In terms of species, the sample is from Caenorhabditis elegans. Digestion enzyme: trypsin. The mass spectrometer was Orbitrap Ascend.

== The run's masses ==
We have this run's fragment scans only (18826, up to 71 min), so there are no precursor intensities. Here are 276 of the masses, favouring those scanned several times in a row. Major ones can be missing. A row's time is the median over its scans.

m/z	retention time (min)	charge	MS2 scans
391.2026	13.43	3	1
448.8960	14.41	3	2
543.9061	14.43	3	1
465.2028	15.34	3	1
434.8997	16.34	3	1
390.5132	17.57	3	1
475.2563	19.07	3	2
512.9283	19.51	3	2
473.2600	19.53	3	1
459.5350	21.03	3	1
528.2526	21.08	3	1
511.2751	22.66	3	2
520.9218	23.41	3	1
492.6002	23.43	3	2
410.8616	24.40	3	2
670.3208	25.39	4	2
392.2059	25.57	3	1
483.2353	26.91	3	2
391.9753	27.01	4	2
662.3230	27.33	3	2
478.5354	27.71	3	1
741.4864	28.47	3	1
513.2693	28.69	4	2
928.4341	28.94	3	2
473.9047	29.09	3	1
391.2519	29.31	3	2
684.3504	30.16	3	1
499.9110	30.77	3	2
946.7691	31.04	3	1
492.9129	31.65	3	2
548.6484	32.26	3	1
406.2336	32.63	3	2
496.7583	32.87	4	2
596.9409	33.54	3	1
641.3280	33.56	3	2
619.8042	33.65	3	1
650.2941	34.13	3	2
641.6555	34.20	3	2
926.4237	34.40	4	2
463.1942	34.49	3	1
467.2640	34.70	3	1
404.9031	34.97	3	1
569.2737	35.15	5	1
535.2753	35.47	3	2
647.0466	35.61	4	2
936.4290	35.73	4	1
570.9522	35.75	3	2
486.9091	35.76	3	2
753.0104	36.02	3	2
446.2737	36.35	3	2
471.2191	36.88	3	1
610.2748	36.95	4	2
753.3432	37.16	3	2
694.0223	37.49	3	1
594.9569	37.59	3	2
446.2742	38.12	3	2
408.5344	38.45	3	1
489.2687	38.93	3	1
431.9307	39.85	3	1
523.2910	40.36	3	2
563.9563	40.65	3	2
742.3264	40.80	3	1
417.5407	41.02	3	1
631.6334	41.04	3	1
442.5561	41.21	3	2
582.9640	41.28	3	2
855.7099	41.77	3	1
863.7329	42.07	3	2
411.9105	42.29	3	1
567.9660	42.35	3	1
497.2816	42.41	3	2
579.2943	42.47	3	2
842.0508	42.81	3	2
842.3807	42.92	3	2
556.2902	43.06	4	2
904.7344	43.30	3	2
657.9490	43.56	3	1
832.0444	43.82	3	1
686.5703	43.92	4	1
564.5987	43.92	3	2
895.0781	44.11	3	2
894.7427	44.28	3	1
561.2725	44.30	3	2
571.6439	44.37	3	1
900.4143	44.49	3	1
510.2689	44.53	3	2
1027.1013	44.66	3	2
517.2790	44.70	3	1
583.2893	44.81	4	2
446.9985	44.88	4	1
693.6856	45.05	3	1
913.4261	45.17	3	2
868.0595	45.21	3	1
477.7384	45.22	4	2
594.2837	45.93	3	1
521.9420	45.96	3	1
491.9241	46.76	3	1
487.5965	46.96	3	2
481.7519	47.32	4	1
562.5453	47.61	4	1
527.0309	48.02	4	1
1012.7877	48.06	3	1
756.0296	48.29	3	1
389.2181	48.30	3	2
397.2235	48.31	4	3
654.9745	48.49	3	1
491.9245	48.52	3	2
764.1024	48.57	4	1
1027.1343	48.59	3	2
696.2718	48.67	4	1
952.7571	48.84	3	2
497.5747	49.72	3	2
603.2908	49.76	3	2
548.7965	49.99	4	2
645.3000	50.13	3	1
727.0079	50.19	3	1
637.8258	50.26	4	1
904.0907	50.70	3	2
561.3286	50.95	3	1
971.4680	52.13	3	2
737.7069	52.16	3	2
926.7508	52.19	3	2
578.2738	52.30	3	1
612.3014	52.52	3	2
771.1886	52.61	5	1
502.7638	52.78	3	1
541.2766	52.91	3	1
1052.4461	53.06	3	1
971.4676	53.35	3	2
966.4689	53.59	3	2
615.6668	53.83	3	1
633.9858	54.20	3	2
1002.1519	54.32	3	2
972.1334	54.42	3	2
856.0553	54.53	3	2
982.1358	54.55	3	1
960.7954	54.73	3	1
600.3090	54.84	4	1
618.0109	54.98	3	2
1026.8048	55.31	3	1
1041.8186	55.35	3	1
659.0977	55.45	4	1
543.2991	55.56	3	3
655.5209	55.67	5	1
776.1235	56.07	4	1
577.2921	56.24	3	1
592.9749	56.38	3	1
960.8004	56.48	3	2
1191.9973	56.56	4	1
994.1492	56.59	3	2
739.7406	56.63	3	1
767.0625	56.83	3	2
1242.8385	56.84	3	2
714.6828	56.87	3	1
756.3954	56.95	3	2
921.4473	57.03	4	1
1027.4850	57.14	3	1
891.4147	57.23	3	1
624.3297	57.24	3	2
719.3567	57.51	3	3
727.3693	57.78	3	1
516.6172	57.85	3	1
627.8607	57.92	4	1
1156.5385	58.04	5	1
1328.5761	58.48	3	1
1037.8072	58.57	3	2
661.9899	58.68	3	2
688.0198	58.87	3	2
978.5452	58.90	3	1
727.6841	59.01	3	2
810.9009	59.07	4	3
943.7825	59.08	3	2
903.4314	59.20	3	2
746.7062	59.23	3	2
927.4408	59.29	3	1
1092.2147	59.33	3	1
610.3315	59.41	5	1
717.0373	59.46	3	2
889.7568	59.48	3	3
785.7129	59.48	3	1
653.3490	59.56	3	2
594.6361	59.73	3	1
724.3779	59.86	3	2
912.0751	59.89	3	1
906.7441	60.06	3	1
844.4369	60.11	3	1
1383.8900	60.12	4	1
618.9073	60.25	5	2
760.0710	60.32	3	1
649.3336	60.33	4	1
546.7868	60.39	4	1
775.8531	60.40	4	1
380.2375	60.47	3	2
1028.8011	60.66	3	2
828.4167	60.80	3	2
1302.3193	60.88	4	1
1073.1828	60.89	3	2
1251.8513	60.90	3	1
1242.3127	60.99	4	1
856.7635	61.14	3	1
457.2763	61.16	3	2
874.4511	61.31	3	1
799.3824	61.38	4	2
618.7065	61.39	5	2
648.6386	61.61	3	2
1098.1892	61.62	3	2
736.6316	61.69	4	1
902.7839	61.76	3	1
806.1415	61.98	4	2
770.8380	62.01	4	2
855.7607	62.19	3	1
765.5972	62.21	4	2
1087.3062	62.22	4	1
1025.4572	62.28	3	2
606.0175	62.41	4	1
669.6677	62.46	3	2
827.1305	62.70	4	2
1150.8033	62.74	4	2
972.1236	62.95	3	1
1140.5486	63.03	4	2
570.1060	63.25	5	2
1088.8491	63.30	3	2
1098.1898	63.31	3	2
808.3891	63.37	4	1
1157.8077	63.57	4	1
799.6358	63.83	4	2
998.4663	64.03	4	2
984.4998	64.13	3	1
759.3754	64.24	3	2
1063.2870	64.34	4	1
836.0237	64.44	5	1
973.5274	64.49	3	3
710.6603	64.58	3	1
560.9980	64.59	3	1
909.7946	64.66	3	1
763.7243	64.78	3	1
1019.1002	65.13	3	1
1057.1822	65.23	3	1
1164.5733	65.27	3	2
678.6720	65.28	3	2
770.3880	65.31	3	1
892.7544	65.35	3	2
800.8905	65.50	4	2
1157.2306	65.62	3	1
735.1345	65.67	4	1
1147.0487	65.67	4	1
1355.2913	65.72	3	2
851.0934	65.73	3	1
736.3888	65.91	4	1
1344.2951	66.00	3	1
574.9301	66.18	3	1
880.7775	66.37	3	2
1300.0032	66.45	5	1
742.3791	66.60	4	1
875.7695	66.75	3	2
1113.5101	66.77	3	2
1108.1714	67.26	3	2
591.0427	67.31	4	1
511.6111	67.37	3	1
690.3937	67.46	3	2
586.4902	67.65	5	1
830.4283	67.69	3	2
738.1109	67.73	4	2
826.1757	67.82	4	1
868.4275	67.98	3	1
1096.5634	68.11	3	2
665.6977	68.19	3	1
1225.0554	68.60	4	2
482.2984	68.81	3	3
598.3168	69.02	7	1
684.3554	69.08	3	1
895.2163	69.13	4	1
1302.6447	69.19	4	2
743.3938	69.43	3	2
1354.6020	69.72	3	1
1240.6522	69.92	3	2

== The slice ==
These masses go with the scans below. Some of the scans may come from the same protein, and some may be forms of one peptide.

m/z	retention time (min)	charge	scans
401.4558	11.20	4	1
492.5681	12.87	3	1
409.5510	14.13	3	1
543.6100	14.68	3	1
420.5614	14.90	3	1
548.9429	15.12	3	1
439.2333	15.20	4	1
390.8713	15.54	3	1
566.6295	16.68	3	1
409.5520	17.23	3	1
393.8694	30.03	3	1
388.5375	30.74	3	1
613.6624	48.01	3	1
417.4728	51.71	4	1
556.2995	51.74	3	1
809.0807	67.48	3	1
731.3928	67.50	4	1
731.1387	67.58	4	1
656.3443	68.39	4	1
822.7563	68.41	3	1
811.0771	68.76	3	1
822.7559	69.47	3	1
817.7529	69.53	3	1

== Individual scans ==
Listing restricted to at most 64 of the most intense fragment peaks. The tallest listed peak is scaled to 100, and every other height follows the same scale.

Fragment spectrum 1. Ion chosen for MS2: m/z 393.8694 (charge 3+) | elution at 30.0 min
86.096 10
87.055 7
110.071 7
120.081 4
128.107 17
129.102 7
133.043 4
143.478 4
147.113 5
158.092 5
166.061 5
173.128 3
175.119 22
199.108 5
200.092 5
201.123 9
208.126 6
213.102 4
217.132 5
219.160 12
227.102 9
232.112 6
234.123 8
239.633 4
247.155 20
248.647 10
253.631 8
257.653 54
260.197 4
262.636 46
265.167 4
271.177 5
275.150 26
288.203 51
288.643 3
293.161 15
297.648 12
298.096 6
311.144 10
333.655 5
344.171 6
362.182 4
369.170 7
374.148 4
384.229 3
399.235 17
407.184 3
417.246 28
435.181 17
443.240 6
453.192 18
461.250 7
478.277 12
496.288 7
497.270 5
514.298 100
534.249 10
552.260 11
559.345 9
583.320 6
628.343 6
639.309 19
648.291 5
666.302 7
Peak labels:
ion	m/z
y1	175.119
y2	288.203
y3	417.246
y4	514.298
y4++	257.653
y5	628.343
b2	293.161
b3	453.192
b3++	227.102
b4	552.260
b5	666.302
b5++	333.655
y1-NH3	158.092
y2-NH3	271.177
y3-H2O	399.235
y4-H2O	496.288
y4-NH3	497.270
y4-H2O++	248.647
b2-H2O	275.150
b3-H2O	435.181
b4-H2O	534.249
b5-H2O	648.291
a1	128.107
a2	265.167
int. HC(cam)	298.096
int. C(cam)VN	374.148
immonium L/I	86.096
immonium N	87.055
immonium H	110.071
immonium C(cam)	133.043
Proposed sequence: (ac)-IHC(cam)VNPEIR - probable
Protein: Chromosome condensation protein dpy-27 (dpy-27, P48996)

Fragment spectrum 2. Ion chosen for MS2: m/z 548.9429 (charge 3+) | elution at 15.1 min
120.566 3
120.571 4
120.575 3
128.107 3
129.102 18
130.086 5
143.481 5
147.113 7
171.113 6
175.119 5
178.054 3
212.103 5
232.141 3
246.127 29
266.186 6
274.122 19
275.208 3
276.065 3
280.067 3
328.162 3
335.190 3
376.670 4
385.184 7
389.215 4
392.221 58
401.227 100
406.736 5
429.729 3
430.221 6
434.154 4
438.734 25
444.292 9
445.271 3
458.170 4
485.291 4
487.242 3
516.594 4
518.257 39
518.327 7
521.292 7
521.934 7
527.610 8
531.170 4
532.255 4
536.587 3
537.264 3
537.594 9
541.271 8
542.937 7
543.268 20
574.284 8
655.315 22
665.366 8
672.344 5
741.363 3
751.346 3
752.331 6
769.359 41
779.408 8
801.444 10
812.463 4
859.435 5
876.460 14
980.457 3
Peak labels:
ion	m/z
y1	147.113
y2	275.208
y5	518.327
y6	665.366
y7	779.408
y8	876.460
y8++	438.734
b4	541.271
b5	655.315
b5++	328.162
b6	769.359
b6++	385.184
b8	980.457
y1-H2O	129.102
y1-NH3	130.086
y8-CH4SO	812.463
y8-NH3	859.435
y8-CH4SO++	406.736
y8-H2O++	429.729
y8-NH3++	430.221
y9-NH3++	487.242
b6-H2O	751.346
b6-NH3	752.331
b6-NH3++	376.670
a1	128.107
a6	741.363
precursor-CH4SO+++	527.610
precursor-H2O+++	542.937
precursor-NH3+++	543.268
Proposed sequence: (ac)-IRNDNNPNM(ox)SGVKK - likely
Protein: Chromosome condensation protein dpy-27 (dpy-27, P48996), if the peptide is right

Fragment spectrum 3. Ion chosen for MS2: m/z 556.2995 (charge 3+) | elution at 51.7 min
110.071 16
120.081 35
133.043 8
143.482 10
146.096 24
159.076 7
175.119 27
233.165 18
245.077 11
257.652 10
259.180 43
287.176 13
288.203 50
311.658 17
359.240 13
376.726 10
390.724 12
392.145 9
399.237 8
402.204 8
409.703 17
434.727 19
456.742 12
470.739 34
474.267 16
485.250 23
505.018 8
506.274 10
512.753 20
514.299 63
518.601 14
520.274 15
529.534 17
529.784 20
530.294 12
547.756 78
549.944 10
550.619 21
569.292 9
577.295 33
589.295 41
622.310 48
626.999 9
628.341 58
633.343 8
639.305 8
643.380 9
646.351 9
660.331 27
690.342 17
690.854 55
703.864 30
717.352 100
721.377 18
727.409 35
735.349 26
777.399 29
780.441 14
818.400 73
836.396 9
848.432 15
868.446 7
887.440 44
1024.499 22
Compared with scan 1, the neutral mass is about 487.29 Da heavier. Shared peaks include that scan's y1, y2, y4, y4++ and y5. Moved by the same mass, divided by the ion's charge: scan 1's b2 to 780.441 (b6 here), b3++ to 470.739 (b7++ here), b5++ to 577.295 (b9++ here).
Peak labels:
ion	m/z
y1	175.119
y2	288.203
y4	514.299
y4++	257.652
y5	628.341
y6	727.409
y7	887.440
y8	1024.499
y8++	512.753
y9++	569.292
y10++	633.343
y11++	690.854
b2	287.176
b3	402.204
b4	530.294
b5	643.380
b6	780.441
b6++	390.724
b7++	470.739
b8++	520.274
b9++	577.295
b11++	690.342
y3-H2O	399.237
a2	259.180
precursor-NH3+++	550.619
immonium H	110.071
immonium F	120.081
immonium C(cam)	133.043
Proposed sequence: (+26)-LFDKIHC(cam)VNPEIR - possible
Protein: Chromosome condensation protein dpy-27 (dpy-27, P48996), if the peptide is right

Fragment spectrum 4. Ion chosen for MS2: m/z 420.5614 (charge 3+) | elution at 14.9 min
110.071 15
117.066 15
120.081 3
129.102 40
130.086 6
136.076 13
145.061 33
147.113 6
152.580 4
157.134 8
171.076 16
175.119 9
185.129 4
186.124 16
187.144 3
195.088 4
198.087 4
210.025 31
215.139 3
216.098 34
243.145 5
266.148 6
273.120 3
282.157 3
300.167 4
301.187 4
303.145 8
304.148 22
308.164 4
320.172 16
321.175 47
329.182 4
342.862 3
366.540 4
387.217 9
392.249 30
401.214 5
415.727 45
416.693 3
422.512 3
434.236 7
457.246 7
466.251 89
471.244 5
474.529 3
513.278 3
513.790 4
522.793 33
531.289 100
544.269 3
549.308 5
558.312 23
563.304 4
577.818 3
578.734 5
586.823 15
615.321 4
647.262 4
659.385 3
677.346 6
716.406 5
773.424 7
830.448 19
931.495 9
Peak labels:
ion	m/z
y1	175.119
y4	434.236
y5	531.289
y5++	266.148
y6	659.385
y7	716.406
y8	773.424
y8++	387.217
y9	830.448
y9++	415.727
y10	931.495
y10++	466.251
y11++	522.793
y12++	558.312
y13++	586.823
b2	145.061
b3	216.098
b4	329.182
b7	544.269
y5-H2O	513.278
y10-H2O++	457.246
y11-H2O++	513.790
y12-H2O++	549.308
y13-H2O++	577.818
b3-H2O	198.087
a2	117.066
a4	301.187
int. AL-CO	157.134
int. AL	185.129
int. GK	186.124
int. LT-CO	187.144
int. LT	215.139
int. GGK	243.145
int. TGGG	273.120
int. GGGK	300.167
Proposed sequence: SGALTGGGKPTTGR - confident
Protein: Chromosome condensation protein dpy-27 (dpy-27, P48996)

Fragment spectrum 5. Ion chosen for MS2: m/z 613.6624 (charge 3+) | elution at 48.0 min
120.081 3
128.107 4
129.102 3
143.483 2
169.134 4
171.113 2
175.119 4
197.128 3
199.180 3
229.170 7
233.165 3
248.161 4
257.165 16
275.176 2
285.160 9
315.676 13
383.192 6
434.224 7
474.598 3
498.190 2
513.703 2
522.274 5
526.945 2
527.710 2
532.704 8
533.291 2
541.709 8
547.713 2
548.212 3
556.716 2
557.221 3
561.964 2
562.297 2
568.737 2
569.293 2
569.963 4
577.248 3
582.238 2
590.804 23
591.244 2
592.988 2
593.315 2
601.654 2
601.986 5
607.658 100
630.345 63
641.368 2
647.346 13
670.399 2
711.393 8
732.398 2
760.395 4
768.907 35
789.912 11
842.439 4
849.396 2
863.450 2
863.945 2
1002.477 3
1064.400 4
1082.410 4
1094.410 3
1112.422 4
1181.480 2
Peak labels:
ion	m/z
y1	175.119
y5	670.399
y8++	522.274
y9++	590.804
y10++	647.346
y11++	711.393
y11+++	474.598
y12++	768.907
y13++	842.439
y13+++	561.964
y12-NH3++	760.395
b2-H2O	285.160
b5-H2O	641.368
a1	128.107
a2	275.176
precursor-H2O+++	607.658
immonium F	120.081
y13+++ M+1	562.297
Proposed sequence: (ac)-LFDKIHC(cam)VNPEIRR - probable
Protein: Chromosome condensation protein dpy-27 (dpy-27, P48996)

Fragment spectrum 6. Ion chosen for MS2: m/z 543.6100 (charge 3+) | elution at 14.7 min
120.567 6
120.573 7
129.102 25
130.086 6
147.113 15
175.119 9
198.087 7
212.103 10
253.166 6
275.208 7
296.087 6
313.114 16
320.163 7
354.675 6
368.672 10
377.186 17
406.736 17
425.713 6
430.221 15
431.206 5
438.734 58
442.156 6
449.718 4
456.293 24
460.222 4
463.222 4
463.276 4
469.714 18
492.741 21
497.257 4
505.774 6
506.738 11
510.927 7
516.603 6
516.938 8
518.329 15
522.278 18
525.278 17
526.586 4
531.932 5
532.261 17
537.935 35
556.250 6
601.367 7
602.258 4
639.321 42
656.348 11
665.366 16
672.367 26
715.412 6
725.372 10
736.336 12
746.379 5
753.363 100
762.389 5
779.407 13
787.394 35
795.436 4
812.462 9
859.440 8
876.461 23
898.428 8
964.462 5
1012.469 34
Peak labels:
ion	m/z
y1	147.113
y2	275.208
y5	518.329
y6	665.366
y7	779.407
y8	876.461
y8++	438.734
b4	525.278
b5	639.321
b5++	320.163
b6	753.363
b6++	377.186
b7++	425.713
b8	964.462
b9++	556.250
y1-H2O	129.102
y1-NH3	130.086
y6-CH4SO	601.367
y7-CH4SO	715.412
y7-NH3	762.389
y8-CH4SO	812.462
y8-NH3	859.440
y8-CH4SO++	406.736
y8-NH3++	430.221
b6-NH3	736.336
b6-NH3++	368.672
a6	725.372
precursor-CH4SO+++	522.278
precursor-NH3+++	537.935
int. NP	212.103
int. PNM(ox)SGV	602.258
Proposed sequence: (+26)-IRNDNNPNM(ox)SGVKK - possible
Protein: Chromosome condensation protein dpy-27 (dpy-27, P48996), if the peptide is right

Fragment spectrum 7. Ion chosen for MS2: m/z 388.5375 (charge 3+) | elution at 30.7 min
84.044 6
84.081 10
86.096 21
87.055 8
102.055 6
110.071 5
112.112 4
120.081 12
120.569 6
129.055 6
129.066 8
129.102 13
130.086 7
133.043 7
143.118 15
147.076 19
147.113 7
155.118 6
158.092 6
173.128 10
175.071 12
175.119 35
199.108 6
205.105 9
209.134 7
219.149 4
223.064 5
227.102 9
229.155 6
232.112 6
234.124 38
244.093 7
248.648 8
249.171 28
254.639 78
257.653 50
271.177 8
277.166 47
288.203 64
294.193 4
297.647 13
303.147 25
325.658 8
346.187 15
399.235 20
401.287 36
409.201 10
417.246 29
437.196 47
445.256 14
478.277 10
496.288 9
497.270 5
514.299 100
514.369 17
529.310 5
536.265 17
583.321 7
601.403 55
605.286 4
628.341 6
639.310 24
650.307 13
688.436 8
Compared with scan 1, this peptide measures about 16.00 Da lighter. Recurring here: that scan's y1, y2, y3, y4, y4++ and y5. Shifted by that mass, divided by the ion's charge: scan 1's b2 to 277.166, b3 to 437.196, b4 to 536.265, b5 to 650.307, b5++ to 325.658.
Peak labels:
ion	m/z
y1	175.119
y2	288.203
y3	417.246
y4	514.299
y4++	257.653
y5	628.341
b2	277.166
b3	437.196
b4	536.265
b5	650.307
b5++	325.658
y1-NH3	158.092
y2-NH3	271.177
y3-H2O	399.235
y4-H2O	496.288
y4-NH3	497.270
y4-H2O++	248.648
a1	112.112
a2	249.171
a3	409.201
int. PE-CO	199.108
int. PE	227.102
immonium E-H2O	84.044
immonium L/I	86.096
immonium N	87.055
immonium E	102.055
immonium H	110.071
immonium C(cam)	133.043
Proposed sequence: (+26)-IHC(cam)VNPEIR - probable
Protein: Chromosome condensation protein dpy-27 (dpy-27, P48996)

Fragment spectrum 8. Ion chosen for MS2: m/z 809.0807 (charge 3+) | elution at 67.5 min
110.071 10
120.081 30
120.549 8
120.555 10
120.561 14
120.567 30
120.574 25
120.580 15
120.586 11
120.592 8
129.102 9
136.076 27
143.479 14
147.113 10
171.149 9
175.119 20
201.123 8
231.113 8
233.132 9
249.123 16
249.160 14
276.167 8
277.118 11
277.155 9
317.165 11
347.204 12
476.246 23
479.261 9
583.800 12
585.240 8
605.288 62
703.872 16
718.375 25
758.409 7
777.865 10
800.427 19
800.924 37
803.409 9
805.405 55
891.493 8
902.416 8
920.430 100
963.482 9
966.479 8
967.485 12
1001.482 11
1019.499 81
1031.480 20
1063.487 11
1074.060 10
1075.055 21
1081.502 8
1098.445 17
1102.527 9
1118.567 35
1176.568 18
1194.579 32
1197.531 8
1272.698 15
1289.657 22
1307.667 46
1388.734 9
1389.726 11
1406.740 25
Peak labels:
ion	m/z
y1	175.119
y2	276.167
y3	347.204
y4	476.246
y5	605.288
y6	718.375
y7	805.405
y8	920.430
y9	1019.499
y10	1118.567
y18++	1075.055
b2	277.118
b7	966.479
b8	1081.502
b9	1194.579
b10	1307.667
b11	1406.740
b11++	703.872
y8-H2O	902.416
y9-H2O	1001.482
b8-H2O	1063.487
b9-H2O	1176.568
b10-H2O	1289.657
b11-H2O	1388.734
a2	249.123
precursor-NH3+++	803.409
int. SL	201.123
immonium H	110.071
immonium F	120.081
immonium Y	136.076
b11-H2O M+1	1389.726
Proposed sequence: EFYFLIH(ox)DILVVDSLEEATR - possible
Protein: Chromosome condensation protein dpy-27 (dpy-27, P48996), if the peptide is right

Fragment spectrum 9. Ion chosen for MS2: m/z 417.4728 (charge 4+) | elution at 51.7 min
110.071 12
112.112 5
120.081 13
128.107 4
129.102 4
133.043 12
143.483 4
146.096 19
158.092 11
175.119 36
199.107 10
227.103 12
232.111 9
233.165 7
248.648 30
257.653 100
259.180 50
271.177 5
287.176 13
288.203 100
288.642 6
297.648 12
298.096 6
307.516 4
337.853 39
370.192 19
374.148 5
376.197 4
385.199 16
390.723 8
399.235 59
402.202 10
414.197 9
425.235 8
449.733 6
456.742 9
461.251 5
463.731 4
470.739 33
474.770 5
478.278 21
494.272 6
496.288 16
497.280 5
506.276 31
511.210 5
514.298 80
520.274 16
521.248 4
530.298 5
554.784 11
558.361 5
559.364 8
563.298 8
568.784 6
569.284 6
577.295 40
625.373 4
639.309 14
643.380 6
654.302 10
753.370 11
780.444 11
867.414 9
Compared with scan 7, this peptide measures about 503.27 Da heavier. Recurring here: that scan's y1, y2, y4 and y4++. Moved by the same mass, divided by the ion's charge: scan 7's b2 to 780.444 (b6 here), b5++ to 577.295 (b9++ here).
Peak labels:
ion	m/z
y1	175.119
y2	288.203
y4	514.298
y4++	257.653
b2	287.176
b3	402.202
b4	530.298
b5	643.380
b6	780.444
b6++	390.723
b7++	470.739
b8++	520.274
b9++	577.295
b9+++	385.199
y1-NH3	158.092
y2-NH3	271.177
y3-H2O	399.235
y4-H2O	496.288
y4-H2O++	248.648
b5-H2O	625.373
b9-NH3++	568.784
a1	112.112
a2	259.180
int. PE-CO	199.107
int. PE	227.103
int. HC(cam)	298.096
int. C(cam)VN	374.148
int. DKIH	494.272
int. HC(cam)VN	511.210
immonium H	110.071
immonium F	120.081
immonium C(cam)	133.043
b9-NH3++ M+1	569.284
Proposed sequence: (+26)-LFDKIHC(cam)VNPEIR - probable
Protein: Chromosome condensation protein dpy-27 (dpy-27, P48996)

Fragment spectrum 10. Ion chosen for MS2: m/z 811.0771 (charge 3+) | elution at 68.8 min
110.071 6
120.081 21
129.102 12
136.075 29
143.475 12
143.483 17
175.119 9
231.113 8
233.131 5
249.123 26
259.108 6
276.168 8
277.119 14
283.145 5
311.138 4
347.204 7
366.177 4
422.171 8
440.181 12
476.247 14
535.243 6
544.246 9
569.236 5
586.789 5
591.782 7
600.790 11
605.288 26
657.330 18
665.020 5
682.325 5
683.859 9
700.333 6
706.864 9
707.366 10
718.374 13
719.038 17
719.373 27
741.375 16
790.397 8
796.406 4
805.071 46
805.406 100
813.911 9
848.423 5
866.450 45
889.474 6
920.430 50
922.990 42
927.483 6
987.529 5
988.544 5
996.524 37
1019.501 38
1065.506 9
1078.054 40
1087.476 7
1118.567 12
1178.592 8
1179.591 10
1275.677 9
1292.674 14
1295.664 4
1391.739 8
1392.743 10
Peak labels:
ion	m/z
y1	175.119
y2	276.168
y3	347.204
y4	476.247
y5	605.288
y6	718.374
y7	805.406
y8	920.430
y9	1019.501
y10	1118.567
y13++	741.375
y15++	866.450
y16++	922.990
y17++	996.524
y18++	1078.054
y18+++	719.038
b2	277.119
b3	440.181
b5	700.333
b8	1087.476
b8++	544.246
b9++	600.790
b10++	657.330
b11++	706.864
b13++	813.911
b2-H2O	259.108
b3-H2O	422.171
b4-H2O	569.236
b5-H2O	682.325
b8-H2O++	535.243
b9-H2O++	591.782
b14-H2O++	848.423
a2	249.123
precursor-H2O+++	805.071
int. FY-CO	283.145
int. FY	311.138
immonium H	110.071
immonium F	120.081
immonium Y	136.075
b11++ M+1	707.366
y18+++ M+1	719.373
Proposed sequence: EFYFLIHDILVVDSLEEATR + a sodium ion in place of a proton (+21.982 Da) (site open) - probable
Protein: Chromosome condensation protein dpy-27 (dpy-27, P48996)

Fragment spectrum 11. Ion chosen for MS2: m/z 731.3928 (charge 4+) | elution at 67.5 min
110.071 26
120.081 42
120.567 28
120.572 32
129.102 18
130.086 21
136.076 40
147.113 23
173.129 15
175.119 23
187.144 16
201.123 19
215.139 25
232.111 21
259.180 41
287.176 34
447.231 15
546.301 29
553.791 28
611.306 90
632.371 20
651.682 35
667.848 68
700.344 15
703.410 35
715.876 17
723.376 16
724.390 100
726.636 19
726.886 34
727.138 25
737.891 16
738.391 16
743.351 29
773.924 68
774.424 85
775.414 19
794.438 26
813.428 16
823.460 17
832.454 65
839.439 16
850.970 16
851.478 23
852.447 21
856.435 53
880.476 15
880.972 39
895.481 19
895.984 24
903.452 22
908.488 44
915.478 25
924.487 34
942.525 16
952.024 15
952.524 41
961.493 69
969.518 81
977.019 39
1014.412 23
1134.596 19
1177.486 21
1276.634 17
Peak labels:
ion	m/z
y1	147.113
y5	632.371
y6	703.410
y7	832.454
y8	961.493
y11	1276.634
y13++	737.891
y14++	794.438
y15++	850.970
y16++	908.488
y17++	977.019
y17+++	651.682
b5	743.351
b6	856.435
b7	969.518
b8++	553.791
b9++	611.306
b10++	667.848
b11++	724.390
b12++	773.924
b13++	823.460
b14++	880.972
b15++	924.487
y1-H2O	129.102
y1-NH3	130.086
b11-NH3++	715.876
b15-H2O++	915.478
precursor-H2O++++	726.636
precursor-NH3++++	726.886
int. SL-CO	173.129
int. SL	201.123
immonium H	110.071
immonium F	120.081
immonium Y	136.076
precursor-NH3++++ M+1	727.138
y13++ M+1	738.391
b12++ M+1	774.424
y15++ M+1	851.478
Proposed sequence: REFYFLIHDILVVDSLEEATRIDK as its M+1 isotope - confident
Protein: Chromosome condensation protein dpy-27 (dpy-27, P48996)

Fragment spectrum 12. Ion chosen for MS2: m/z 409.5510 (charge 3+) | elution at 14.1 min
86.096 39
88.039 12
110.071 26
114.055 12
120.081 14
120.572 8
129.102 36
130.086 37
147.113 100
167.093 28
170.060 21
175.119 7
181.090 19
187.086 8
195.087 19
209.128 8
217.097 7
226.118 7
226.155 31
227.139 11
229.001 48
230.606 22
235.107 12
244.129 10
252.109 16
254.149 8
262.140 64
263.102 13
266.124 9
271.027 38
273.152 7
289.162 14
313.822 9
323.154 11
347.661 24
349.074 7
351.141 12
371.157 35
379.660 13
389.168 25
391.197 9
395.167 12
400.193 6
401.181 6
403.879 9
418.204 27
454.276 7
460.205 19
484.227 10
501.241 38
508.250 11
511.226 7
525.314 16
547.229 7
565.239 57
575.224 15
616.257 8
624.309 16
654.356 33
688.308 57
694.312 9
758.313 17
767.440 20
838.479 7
Peak labels:
ion	m/z
y1	147.113
y3	454.276
y4	525.314
y5	654.356
y6	767.440
y7	838.479
b2	252.109
b3	389.168
b3++	195.087
b4	460.205
b4++	230.606
b8++	484.227
y1-H2O	129.102
y1-NH3	130.086
b3-H2O	371.157
precursor-NH3+++	403.879
int. EAH(cam)	395.167
int. LEAH(cam)	508.250
immonium L/I	86.096
immonium H	110.071
Proposed sequence: HNHALEAH(cam)LK - probable
Protein: Chromosome condensation protein dpy-27 (dpy-27, P48996)

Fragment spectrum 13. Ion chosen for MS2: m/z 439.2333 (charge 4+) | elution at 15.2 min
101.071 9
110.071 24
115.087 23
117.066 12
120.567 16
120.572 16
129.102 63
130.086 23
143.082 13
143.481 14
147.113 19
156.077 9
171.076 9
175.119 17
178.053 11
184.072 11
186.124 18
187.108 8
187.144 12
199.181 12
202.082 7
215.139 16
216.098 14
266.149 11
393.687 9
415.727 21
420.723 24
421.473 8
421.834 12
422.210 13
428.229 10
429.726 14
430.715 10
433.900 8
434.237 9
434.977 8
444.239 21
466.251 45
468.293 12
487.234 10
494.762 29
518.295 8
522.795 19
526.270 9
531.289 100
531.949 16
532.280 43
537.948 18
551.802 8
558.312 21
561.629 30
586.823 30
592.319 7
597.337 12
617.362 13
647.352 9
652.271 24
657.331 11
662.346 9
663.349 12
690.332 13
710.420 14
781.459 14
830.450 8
Peak labels:
ion	m/z
y1	147.113
y4	468.293
y5	597.337
y6	710.420
y7	781.459
y13+++	537.948
y14+++	561.629
y14++++	421.473
b2	143.082
b8++	487.234
y1-H2O	129.102
y1-NH3	130.086
a2	115.087
precursor-NH3++++	434.977
immonium Q	101.071
immonium H	110.071
Proposed sequence: AAQEKHNH(cam)ALEAHLK - unlikely or AAQEKH(cam)NHALEAHLK - unlikely or AAQEK(cam)HNHALEAHLK - unlikely or AAQE(cam)KHNHALEAHLK - unlikely
The doubt is over which residue is modified.
Protein: Chromosome condensation protein dpy-27 (dpy-27, P48996), if the peptide is right

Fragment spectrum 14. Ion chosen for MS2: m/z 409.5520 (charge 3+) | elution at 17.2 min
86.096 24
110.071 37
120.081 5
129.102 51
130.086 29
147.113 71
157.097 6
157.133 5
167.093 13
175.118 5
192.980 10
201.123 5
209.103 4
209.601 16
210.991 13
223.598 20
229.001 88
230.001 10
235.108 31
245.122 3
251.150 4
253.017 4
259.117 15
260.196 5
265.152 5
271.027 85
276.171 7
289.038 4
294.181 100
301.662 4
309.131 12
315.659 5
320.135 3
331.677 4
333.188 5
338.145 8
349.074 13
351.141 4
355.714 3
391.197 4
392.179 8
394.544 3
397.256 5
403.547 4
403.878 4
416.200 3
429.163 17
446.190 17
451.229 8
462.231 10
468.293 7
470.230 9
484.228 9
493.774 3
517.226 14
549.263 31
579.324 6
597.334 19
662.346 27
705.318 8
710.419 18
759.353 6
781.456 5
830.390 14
Peak labels:
ion	m/z
y1	147.113
y2	260.196
y3	397.256
y4	468.293
y5	597.334
y6	710.419
y6++	355.714
y7	781.456
b2	309.131
b3	446.190
b3++	223.598
b4	517.226
b4++	259.117
b5++	315.659
b6	759.353
b7	830.390
b8++	484.228
y1-H2O	129.102
y1-NH3	130.086
y5-H2O	579.324
b3-NH3	429.163
a1	167.093
precursor-H2O+++	403.547
precursor-NH3+++	403.878
int. EAH-H2O	320.135
int. EAH	338.145
int. HALE	451.229
immonium L/I	86.096
immonium H	110.071
Proposed sequence: H(cam)NHALEAHLK - possible or (cam)-HNHALEAHLK - unlikely
The doubt is over which residue is modified.
Protein: Chromosome condensation protein dpy-27 (dpy-27, P48996), if the peptide is right

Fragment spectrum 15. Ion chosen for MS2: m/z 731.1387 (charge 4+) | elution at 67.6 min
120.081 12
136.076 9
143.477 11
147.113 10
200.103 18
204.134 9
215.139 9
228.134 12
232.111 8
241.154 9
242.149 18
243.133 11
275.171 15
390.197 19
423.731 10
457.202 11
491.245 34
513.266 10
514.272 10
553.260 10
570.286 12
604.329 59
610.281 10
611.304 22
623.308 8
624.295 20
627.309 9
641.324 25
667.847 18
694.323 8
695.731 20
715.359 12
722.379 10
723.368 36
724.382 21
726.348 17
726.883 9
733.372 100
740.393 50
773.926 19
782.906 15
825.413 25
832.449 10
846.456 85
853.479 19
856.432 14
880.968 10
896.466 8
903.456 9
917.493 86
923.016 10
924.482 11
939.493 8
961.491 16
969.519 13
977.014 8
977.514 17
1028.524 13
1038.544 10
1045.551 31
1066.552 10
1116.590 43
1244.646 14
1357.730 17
Peak labels:
ion	m/z
y1	147.113
y7	832.449
y8	961.491
y17++	977.014
b6	856.432
b7	969.519
b9++	611.304
b10++	667.847
b11++	724.382
b12++	773.926
b14++	880.968
b15++	924.482
b17++	1045.551
precursor-NH3++++	726.883
immonium F	120.081
immonium Y	136.076
y17++ M+1	977.514
Proposed sequence: REFYFLIHDILVVDSLEEATRIDK - confident
Protein: Chromosome condensation protein dpy-27 (dpy-27, P48996)

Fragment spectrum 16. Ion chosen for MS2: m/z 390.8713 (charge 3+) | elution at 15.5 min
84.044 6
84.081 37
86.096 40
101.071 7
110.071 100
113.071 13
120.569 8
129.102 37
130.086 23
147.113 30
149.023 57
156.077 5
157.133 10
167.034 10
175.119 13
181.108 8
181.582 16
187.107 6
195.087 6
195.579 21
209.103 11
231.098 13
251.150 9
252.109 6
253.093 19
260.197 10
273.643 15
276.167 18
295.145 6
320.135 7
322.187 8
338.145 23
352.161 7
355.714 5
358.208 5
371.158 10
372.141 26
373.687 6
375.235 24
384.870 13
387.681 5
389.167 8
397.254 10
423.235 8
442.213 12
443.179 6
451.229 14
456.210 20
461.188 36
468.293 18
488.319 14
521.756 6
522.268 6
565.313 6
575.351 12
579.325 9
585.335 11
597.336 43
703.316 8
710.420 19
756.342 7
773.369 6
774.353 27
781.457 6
Peak labels:
ion	m/z
y1	147.113
y2	260.197
y3	397.254
y4	468.293
y5	597.336
y6	710.420
y6++	355.714
y7	781.457
b2	253.093
b3++	195.579
b4	461.188
b4++	231.098
b6	703.316
b6++	352.161
b7	774.353
b7++	387.681
b8++	456.210
y1-H2O	129.102
y1-NH3	130.086
y5-H2O	579.325
b3-H2O	372.141
b4-H2O	443.179
b7-H2O	756.342
precursor-H2O+++	384.870
int. HA-CO	181.108
int. HA	209.103
int. HL	251.150
int. EAH-H2O	320.135
int. HAL	322.187
int. EAH	338.145
int. HALE	451.229
immonium E-H2O	84.044
immonium K-NH3	84.081
immonium L/I	86.096
immonium H	110.071
Proposed sequence: HN(deam)HALEAHLK - probable
Protein: Chromosome condensation protein dpy-27 (dpy-27, P48996)

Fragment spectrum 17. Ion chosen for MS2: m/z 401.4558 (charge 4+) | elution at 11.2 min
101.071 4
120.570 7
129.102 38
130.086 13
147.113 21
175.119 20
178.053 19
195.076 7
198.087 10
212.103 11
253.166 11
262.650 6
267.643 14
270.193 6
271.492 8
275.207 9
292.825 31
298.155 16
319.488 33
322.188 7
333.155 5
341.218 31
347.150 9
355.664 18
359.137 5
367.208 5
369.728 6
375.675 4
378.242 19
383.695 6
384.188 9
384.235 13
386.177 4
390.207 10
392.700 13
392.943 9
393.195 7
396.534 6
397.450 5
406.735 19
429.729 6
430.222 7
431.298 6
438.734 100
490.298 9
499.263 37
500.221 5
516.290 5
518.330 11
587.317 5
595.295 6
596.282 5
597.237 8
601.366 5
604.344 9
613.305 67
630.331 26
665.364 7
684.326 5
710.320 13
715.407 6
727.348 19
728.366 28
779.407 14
Peak labels:
ion	m/z
y1	147.113
y2	275.207
y4	431.298
y5	518.330
y6	665.364
y7	779.407
y7++	390.207
y8++	438.734
y8+++	292.825
b2	270.193
b3	384.235
b4	499.263
b5	613.305
b6	727.348
y1-H2O	129.102
y1-NH3	130.086
y6-CH4SO	601.366
y7-CH4SO	715.407
y8-CH4SO++	406.735
y8-H2O++	429.729
y8-NH3++	430.222
b2-NH3	253.166
b3-NH3	367.208
b5-H2O	595.295
b5-NH3	596.282
b6-NH3	710.320
b6-NH3++	355.664
int. NP	212.103
int. PNM(ox)	359.137
int. RND	386.177
int. RNDN	500.221
Proposed sequence: IRNDNNPNM(ox)SGVKK - confident
Protein: Chromosome condensation protein dpy-27 (dpy-27, P48996)

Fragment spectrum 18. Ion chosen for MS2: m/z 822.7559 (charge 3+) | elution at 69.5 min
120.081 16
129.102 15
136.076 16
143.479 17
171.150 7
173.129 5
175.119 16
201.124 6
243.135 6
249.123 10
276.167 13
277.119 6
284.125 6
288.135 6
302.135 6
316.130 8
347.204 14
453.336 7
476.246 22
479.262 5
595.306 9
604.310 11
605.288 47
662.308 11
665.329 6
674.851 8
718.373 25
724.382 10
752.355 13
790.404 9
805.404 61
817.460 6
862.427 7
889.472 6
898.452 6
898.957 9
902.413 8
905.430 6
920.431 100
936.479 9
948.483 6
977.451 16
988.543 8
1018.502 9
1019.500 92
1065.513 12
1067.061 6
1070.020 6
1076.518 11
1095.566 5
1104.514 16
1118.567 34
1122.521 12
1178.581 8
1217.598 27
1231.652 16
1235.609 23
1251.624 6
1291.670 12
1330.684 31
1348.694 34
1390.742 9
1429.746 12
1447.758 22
Peak labels:
ion	m/z
y1	175.119
y2	276.167
y3	347.204
y4	476.246
y5	605.288
y6	718.373
y7	805.404
y8	920.431
y9	1019.500
y10	1118.567
y11	1231.652
y18++	1095.566
b2	277.119
b8	1122.521
b9	1235.609
b10	1348.694
b10++	674.851
b11	1447.758
b11++	724.382
y8-H2O	902.413
b8-H2O	1104.514
b9-H2O	1217.598
b10-H2O	1330.684
b11-H2O	1429.746
a2	249.123
int. SL-CO	173.129
int. SL	201.124
int. LE	243.135
int. VDS-H2O	284.125
int. VDS	302.135
immonium F	120.081
immonium Y	136.076
Proposed sequence: EFYFLIH(cam)DILVVDSLEEATR - unlikely or EFYFLIHD(cam)ILVVDSLEEATR - unlikely or E(cam)FYFLIHDILVVDSLEEATR - unlikely
The doubt is over which residue is modified.
Protein: Chromosome condensation protein dpy-27 (dpy-27, P48996), if the peptide is right

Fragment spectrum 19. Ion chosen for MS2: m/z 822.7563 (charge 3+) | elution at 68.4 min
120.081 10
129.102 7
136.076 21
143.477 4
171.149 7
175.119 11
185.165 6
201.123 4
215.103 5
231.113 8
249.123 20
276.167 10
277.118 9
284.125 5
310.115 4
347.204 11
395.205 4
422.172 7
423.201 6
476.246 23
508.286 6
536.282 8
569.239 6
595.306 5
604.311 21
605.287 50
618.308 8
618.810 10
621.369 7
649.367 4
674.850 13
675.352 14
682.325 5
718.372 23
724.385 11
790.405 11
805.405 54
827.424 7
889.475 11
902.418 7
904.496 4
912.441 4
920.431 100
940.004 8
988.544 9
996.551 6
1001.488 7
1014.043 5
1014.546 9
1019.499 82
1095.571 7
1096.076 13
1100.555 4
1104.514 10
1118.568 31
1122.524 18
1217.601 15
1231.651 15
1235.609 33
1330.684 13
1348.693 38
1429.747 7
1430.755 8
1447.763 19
Against scan 10, this peptide measures about 35.04 Da heavier. Recurring here: that scan's y3, y4, y5, y6, y7, y8, y9 and y10. Shifted by that mass, divided by the ion's charge: scan 10's b8 to 1122.524, b9++ to 618.308, b10++ to 674.850, b11++ to 724.385, y17++ to 1014.043.
Peak labels:
ion	m/z
y1	175.119
y2	276.167
y3	347.204
y4	476.246
y5	605.287
y6	718.372
y7	805.405
y8	920.431
y9	1019.499
y10	1118.568
y11	1231.651
y14++	827.424
y17++	1014.043
y18++	1095.571
b2	277.118
b8	1122.524
b9	1235.609
b9++	618.308
b10	1348.693
b10++	674.850
b11	1447.763
b11++	724.385
y8-H2O	902.418
y9-H2O	1001.488
y10-H2O	1100.555
b3-H2O	422.172
b4-H2O	569.239
b5-H2O	682.325
b8-H2O	1104.514
b9-H2O	1217.601
b10-H2O	1330.684
b11-H2O	1429.747
a2	249.123
int. SL	201.123
int. VD	215.103
int. H(cam)D	310.115
int. IH(cam)D	423.201
int. LIH(cam)D	536.282
immonium F	120.081
immonium Y	136.076
b9++ M+1	618.810
b10++ M+1	675.352
y17++ M+1	1014.546
y18++ M+1	1096.076
b11-H2O M+1	1430.755
Proposed sequence: EFYFLIH(cam)DILVVDSLEEATR - possible or EFYFLIHD(cam)ILVVDSLEEATR - unlikely
The doubt is over which residue is modified.
Protein: Chromosome condensation protein dpy-27 (dpy-27, P48996), if the peptide is right

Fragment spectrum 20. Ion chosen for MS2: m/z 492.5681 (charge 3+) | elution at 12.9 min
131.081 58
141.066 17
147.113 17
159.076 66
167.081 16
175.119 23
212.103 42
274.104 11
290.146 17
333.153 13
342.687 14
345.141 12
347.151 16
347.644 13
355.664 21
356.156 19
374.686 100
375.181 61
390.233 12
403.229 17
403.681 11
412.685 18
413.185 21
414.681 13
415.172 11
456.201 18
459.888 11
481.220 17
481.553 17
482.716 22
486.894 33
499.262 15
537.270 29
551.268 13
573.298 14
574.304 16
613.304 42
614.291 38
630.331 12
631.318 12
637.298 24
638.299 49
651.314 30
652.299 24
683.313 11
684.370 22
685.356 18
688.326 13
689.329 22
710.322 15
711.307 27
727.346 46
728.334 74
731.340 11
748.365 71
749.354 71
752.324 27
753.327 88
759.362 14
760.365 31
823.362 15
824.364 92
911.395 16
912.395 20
Peak labels:
ion	m/z
y1	147.113
y4	390.233
y5	537.270
y6	651.314
y7	748.365
y7++	374.686
b4	499.262
b5	614.291
b6	728.334
y7-CH4SO	684.370
y7-NH3	731.340
y7-CH4SO++	342.687
b6-H2O	710.322
b6-NH3	711.307
b6-H2O++	355.664
b6-NH3++	356.156
precursor-NH3+++	486.894
Proposed sequence: IRNDN(deam)NPNM(ox)SGVK - possible or IRNDNN(deam)PNM(ox)SGVK - unlikely or IRNDNNPN(deam)M(ox)SGVK - unlikely
The doubt is over which residue is modified.
Protein: Chromosome condensation protein dpy-27 (dpy-27, P48996)

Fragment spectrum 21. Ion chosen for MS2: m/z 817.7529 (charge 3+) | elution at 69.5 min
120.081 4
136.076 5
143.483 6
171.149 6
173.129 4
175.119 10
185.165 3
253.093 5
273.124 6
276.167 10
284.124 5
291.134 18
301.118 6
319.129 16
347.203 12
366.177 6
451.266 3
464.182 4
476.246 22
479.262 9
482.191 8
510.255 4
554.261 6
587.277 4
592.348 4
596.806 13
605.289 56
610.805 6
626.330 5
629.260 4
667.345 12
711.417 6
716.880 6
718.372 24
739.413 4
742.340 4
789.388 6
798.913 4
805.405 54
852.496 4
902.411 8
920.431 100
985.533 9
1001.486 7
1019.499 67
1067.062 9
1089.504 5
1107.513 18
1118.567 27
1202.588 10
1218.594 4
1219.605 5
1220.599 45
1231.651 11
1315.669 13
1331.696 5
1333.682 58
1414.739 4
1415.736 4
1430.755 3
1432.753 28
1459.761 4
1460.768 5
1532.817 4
Against scan 10, the neutral mass is about 20.03 Da heavier. Recurring here: scan 10's y3, y4, y5, y6, y7, y8, y9 and y10. Shifted by that mass, divided by the ion's charge: scan 10's b8 to 1107.513, b8++ to 554.261, b9++ to 610.805, b10++ to 667.345, b11++ to 716.880.
Peak labels:
ion	m/z
y1	175.119
y2	276.167
y3	347.203
y4	476.246
y5	605.289
y6	718.372
y7	805.405
y8	920.431
y9	1019.499
y9++	510.255
y10	1118.567
y11	1231.651
y13	1459.761
y14++	798.913
y17++	985.533
y18++	1067.062
b2	319.129
b3	482.191
b4	629.260
b5	742.340
b8	1107.513
b8++	554.261
b9	1220.599
b9++	610.805
b10	1333.682
b10++	667.345
b11	1432.753
b11++	716.880
y5-H2O	587.277
y9-H2O	1001.486
b2-H2O	301.118
b3-H2O	464.182
b8-H2O	1089.504
b9-H2O	1202.588
b10-H2O	1315.669
b11-H2O	1414.739
a2	291.134
int. HD	253.093
int. IHD	366.177
int. LIHD	479.262
immonium F	120.081
immonium Y	136.076
b11-H2O M+1	1415.736
y13 M+1	1460.768
Proposed sequence: (ac)-EFYFLIHDILVVDSLEEATR - possible
Protein: Chromosome condensation protein dpy-27 (dpy-27, P48996), if the peptide is right

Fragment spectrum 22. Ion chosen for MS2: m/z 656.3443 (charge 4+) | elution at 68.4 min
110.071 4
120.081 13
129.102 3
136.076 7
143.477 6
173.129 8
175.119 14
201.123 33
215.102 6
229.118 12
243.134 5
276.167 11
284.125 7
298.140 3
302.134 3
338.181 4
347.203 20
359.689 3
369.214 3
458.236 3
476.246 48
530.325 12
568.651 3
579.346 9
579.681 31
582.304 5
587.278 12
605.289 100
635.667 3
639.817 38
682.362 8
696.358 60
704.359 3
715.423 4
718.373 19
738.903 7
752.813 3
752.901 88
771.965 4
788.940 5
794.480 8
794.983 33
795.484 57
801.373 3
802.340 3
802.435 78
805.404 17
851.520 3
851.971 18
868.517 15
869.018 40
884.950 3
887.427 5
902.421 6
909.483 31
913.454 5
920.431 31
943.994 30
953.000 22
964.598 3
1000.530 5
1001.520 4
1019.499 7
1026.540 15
Peak labels:
ion	m/z
y1	175.119
y2	276.167
y3	347.203
y4	476.246
y5	605.289
y6	718.373
y6++	359.689
y7	805.404
y8	920.431
y9	1019.499
b6	913.454
b7	1026.540
b8++	582.304
b9++	639.817
b10++	696.358
b11++	752.901
b12++	802.435
b13++	851.971
b14++	909.483
b15++	953.000
b15+++	635.667
y4-H2O	458.236
y5-H2O	587.278
y8-H2O	902.421
b15-H2O++	943.994
b16-H2O++	1000.530
int. SL-CO	173.129
int. SL	201.123
int. VD	215.102
int. DI	229.118
int. LE	243.134
int. VDS-H2O	284.125
int. VDS	302.134
immonium H	110.071
immonium F	120.081
immonium Y	136.076
Proposed sequence: RE(cam)FYFLIHDILVVDSLEEATR - possible or (cam)-REFYFLIHDILVVDSLEEATR - unlikely
The doubt is over which residue is modified.
Protein: Chromosome condensation protein dpy-27 (dpy-27, P48996), if the peptide is right

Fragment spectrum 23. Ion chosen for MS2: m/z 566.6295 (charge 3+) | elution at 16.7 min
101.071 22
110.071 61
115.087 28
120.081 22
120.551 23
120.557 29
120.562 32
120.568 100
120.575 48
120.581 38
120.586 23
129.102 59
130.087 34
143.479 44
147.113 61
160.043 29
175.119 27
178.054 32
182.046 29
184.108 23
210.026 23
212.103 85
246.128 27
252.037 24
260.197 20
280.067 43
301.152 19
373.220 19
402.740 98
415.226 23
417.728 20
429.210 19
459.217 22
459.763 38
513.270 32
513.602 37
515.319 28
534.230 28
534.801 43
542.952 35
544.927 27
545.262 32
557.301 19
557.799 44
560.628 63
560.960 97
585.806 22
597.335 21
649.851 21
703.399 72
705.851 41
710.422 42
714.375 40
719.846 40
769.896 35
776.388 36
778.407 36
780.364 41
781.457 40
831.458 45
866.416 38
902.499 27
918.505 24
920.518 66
Relative to scan 16, this peptide measures about 527.27 Da heavier. The peaks in common include scan 16's y1, y2, y5, y6 and y7. Shifted by that mass, divided by the ion's charge: scan 16's b2 to 780.364 (b7 here), b3++ to 459.217 (b8++ here), b8++ to 719.846 (b13++ here).
Peak labels:
ion	m/z
y1	147.113
y2	260.197
y5	597.335
y6	710.422
y7	781.457
y8	918.505
y8++	459.763
y10++	585.806
y11++	649.851
y12++	714.375
y13++	778.407
y14+++	542.952
b7	780.364
b8++	459.217
b13++	719.846
b14++	776.388
y1-H2O	129.102
y1-NH3	130.087
y12-NH3++	705.851
y13-NH3++	769.896
a2	115.087
precursor-H2O+++	560.628
precursor-NH3+++	560.960
immonium Q	101.071
immonium H	110.071
Proposed sequence: AAQEKHN(deam)HALEAHLK - confident
Protein: Chromosome condensation protein dpy-27 (dpy-27, P48996)

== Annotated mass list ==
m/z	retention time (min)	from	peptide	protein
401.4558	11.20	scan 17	IRNDNNPNM(ox)SGVKK	dpy-27
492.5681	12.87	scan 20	IRNDN(deam)NPNM(ox)SGVK (site uncertain)	dpy-27
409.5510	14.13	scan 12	HNHALEAH(cam)LK	dpy-27
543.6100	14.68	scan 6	(+26)-IRNDNNPNM(ox)SGVKK (only a guess)	dpy-27, if the peptide is right
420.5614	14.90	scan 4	SGALTGGGKPTTGR	dpy-27
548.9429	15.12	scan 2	(ac)-IRNDNNPNM(ox)SGVKK (uncertain)	dpy-27, if the peptide is right
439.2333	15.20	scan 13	AAQEKHNH(cam)ALEAHLK (only a guess)	dpy-27, if the peptide is right
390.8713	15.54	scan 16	HN(deam)HALEAHLK	dpy-27
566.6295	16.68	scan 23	AAQEKHN(deam)HALEAHLK	dpy-27
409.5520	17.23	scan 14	H(cam)NHALEAHLK (uncertain)	dpy-27, if the peptide is right
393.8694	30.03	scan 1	(ac)-IHC(cam)VNPEIR	dpy-27
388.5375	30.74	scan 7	(+26)-IHC(cam)VNPEIR	dpy-27
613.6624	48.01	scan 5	(ac)-LFDKIHC(cam)VNPEIRR	dpy-27
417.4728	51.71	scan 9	(+26)-LFDKIHC(cam)VNPEIR	dpy-27
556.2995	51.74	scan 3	(+26)-LFDKIHC(cam)VNPEIR (uncertain)	dpy-27, if the peptide is right
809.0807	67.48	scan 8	EFYFLIH(ox)DILVVDSLEEATR (uncertain)	dpy-27, if the peptide is right
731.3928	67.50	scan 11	REFYFLIHDILVVDSLEEATRIDK as its M+1 isotope	dpy-27
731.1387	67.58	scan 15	REFYFLIHDILVVDSLEEATRIDK	dpy-27
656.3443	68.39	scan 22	RE(cam)FYFLIHDILVVDSLEEATR (only a guess)	dpy-27, if the peptide is right
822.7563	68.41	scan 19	EFYFLIH(cam)DILVVDSLEEATR (uncertain)	dpy-27, if the peptide is right
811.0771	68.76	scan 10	EFYFLIHDILVVDSLEEATR + a sodium ion in place of a proton (+21.982 Da) (site open)	dpy-27
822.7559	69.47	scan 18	EFYFLIH(cam)DILVVDSLEEATR (only a guess)	dpy-27, if the peptide is right
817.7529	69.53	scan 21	(ac)-EFYFLIHDILVVDSLEEATR (uncertain)	dpy-27, if the peptide is right

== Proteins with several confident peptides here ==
- Scans 1, 4, 5, 7, 9, 10, 11, 12, 15, 16, 17, 20 and 23: 10 peptides of Chromosome condensation protein dpy-27 (dpy-27, P48996). These scans cover residues 702-738, 757-784 and 792-806 of its 1469 residues. Scans 2, 3, 6, 8, 13, 14, 18, 19, 21 and 22 may belong here too.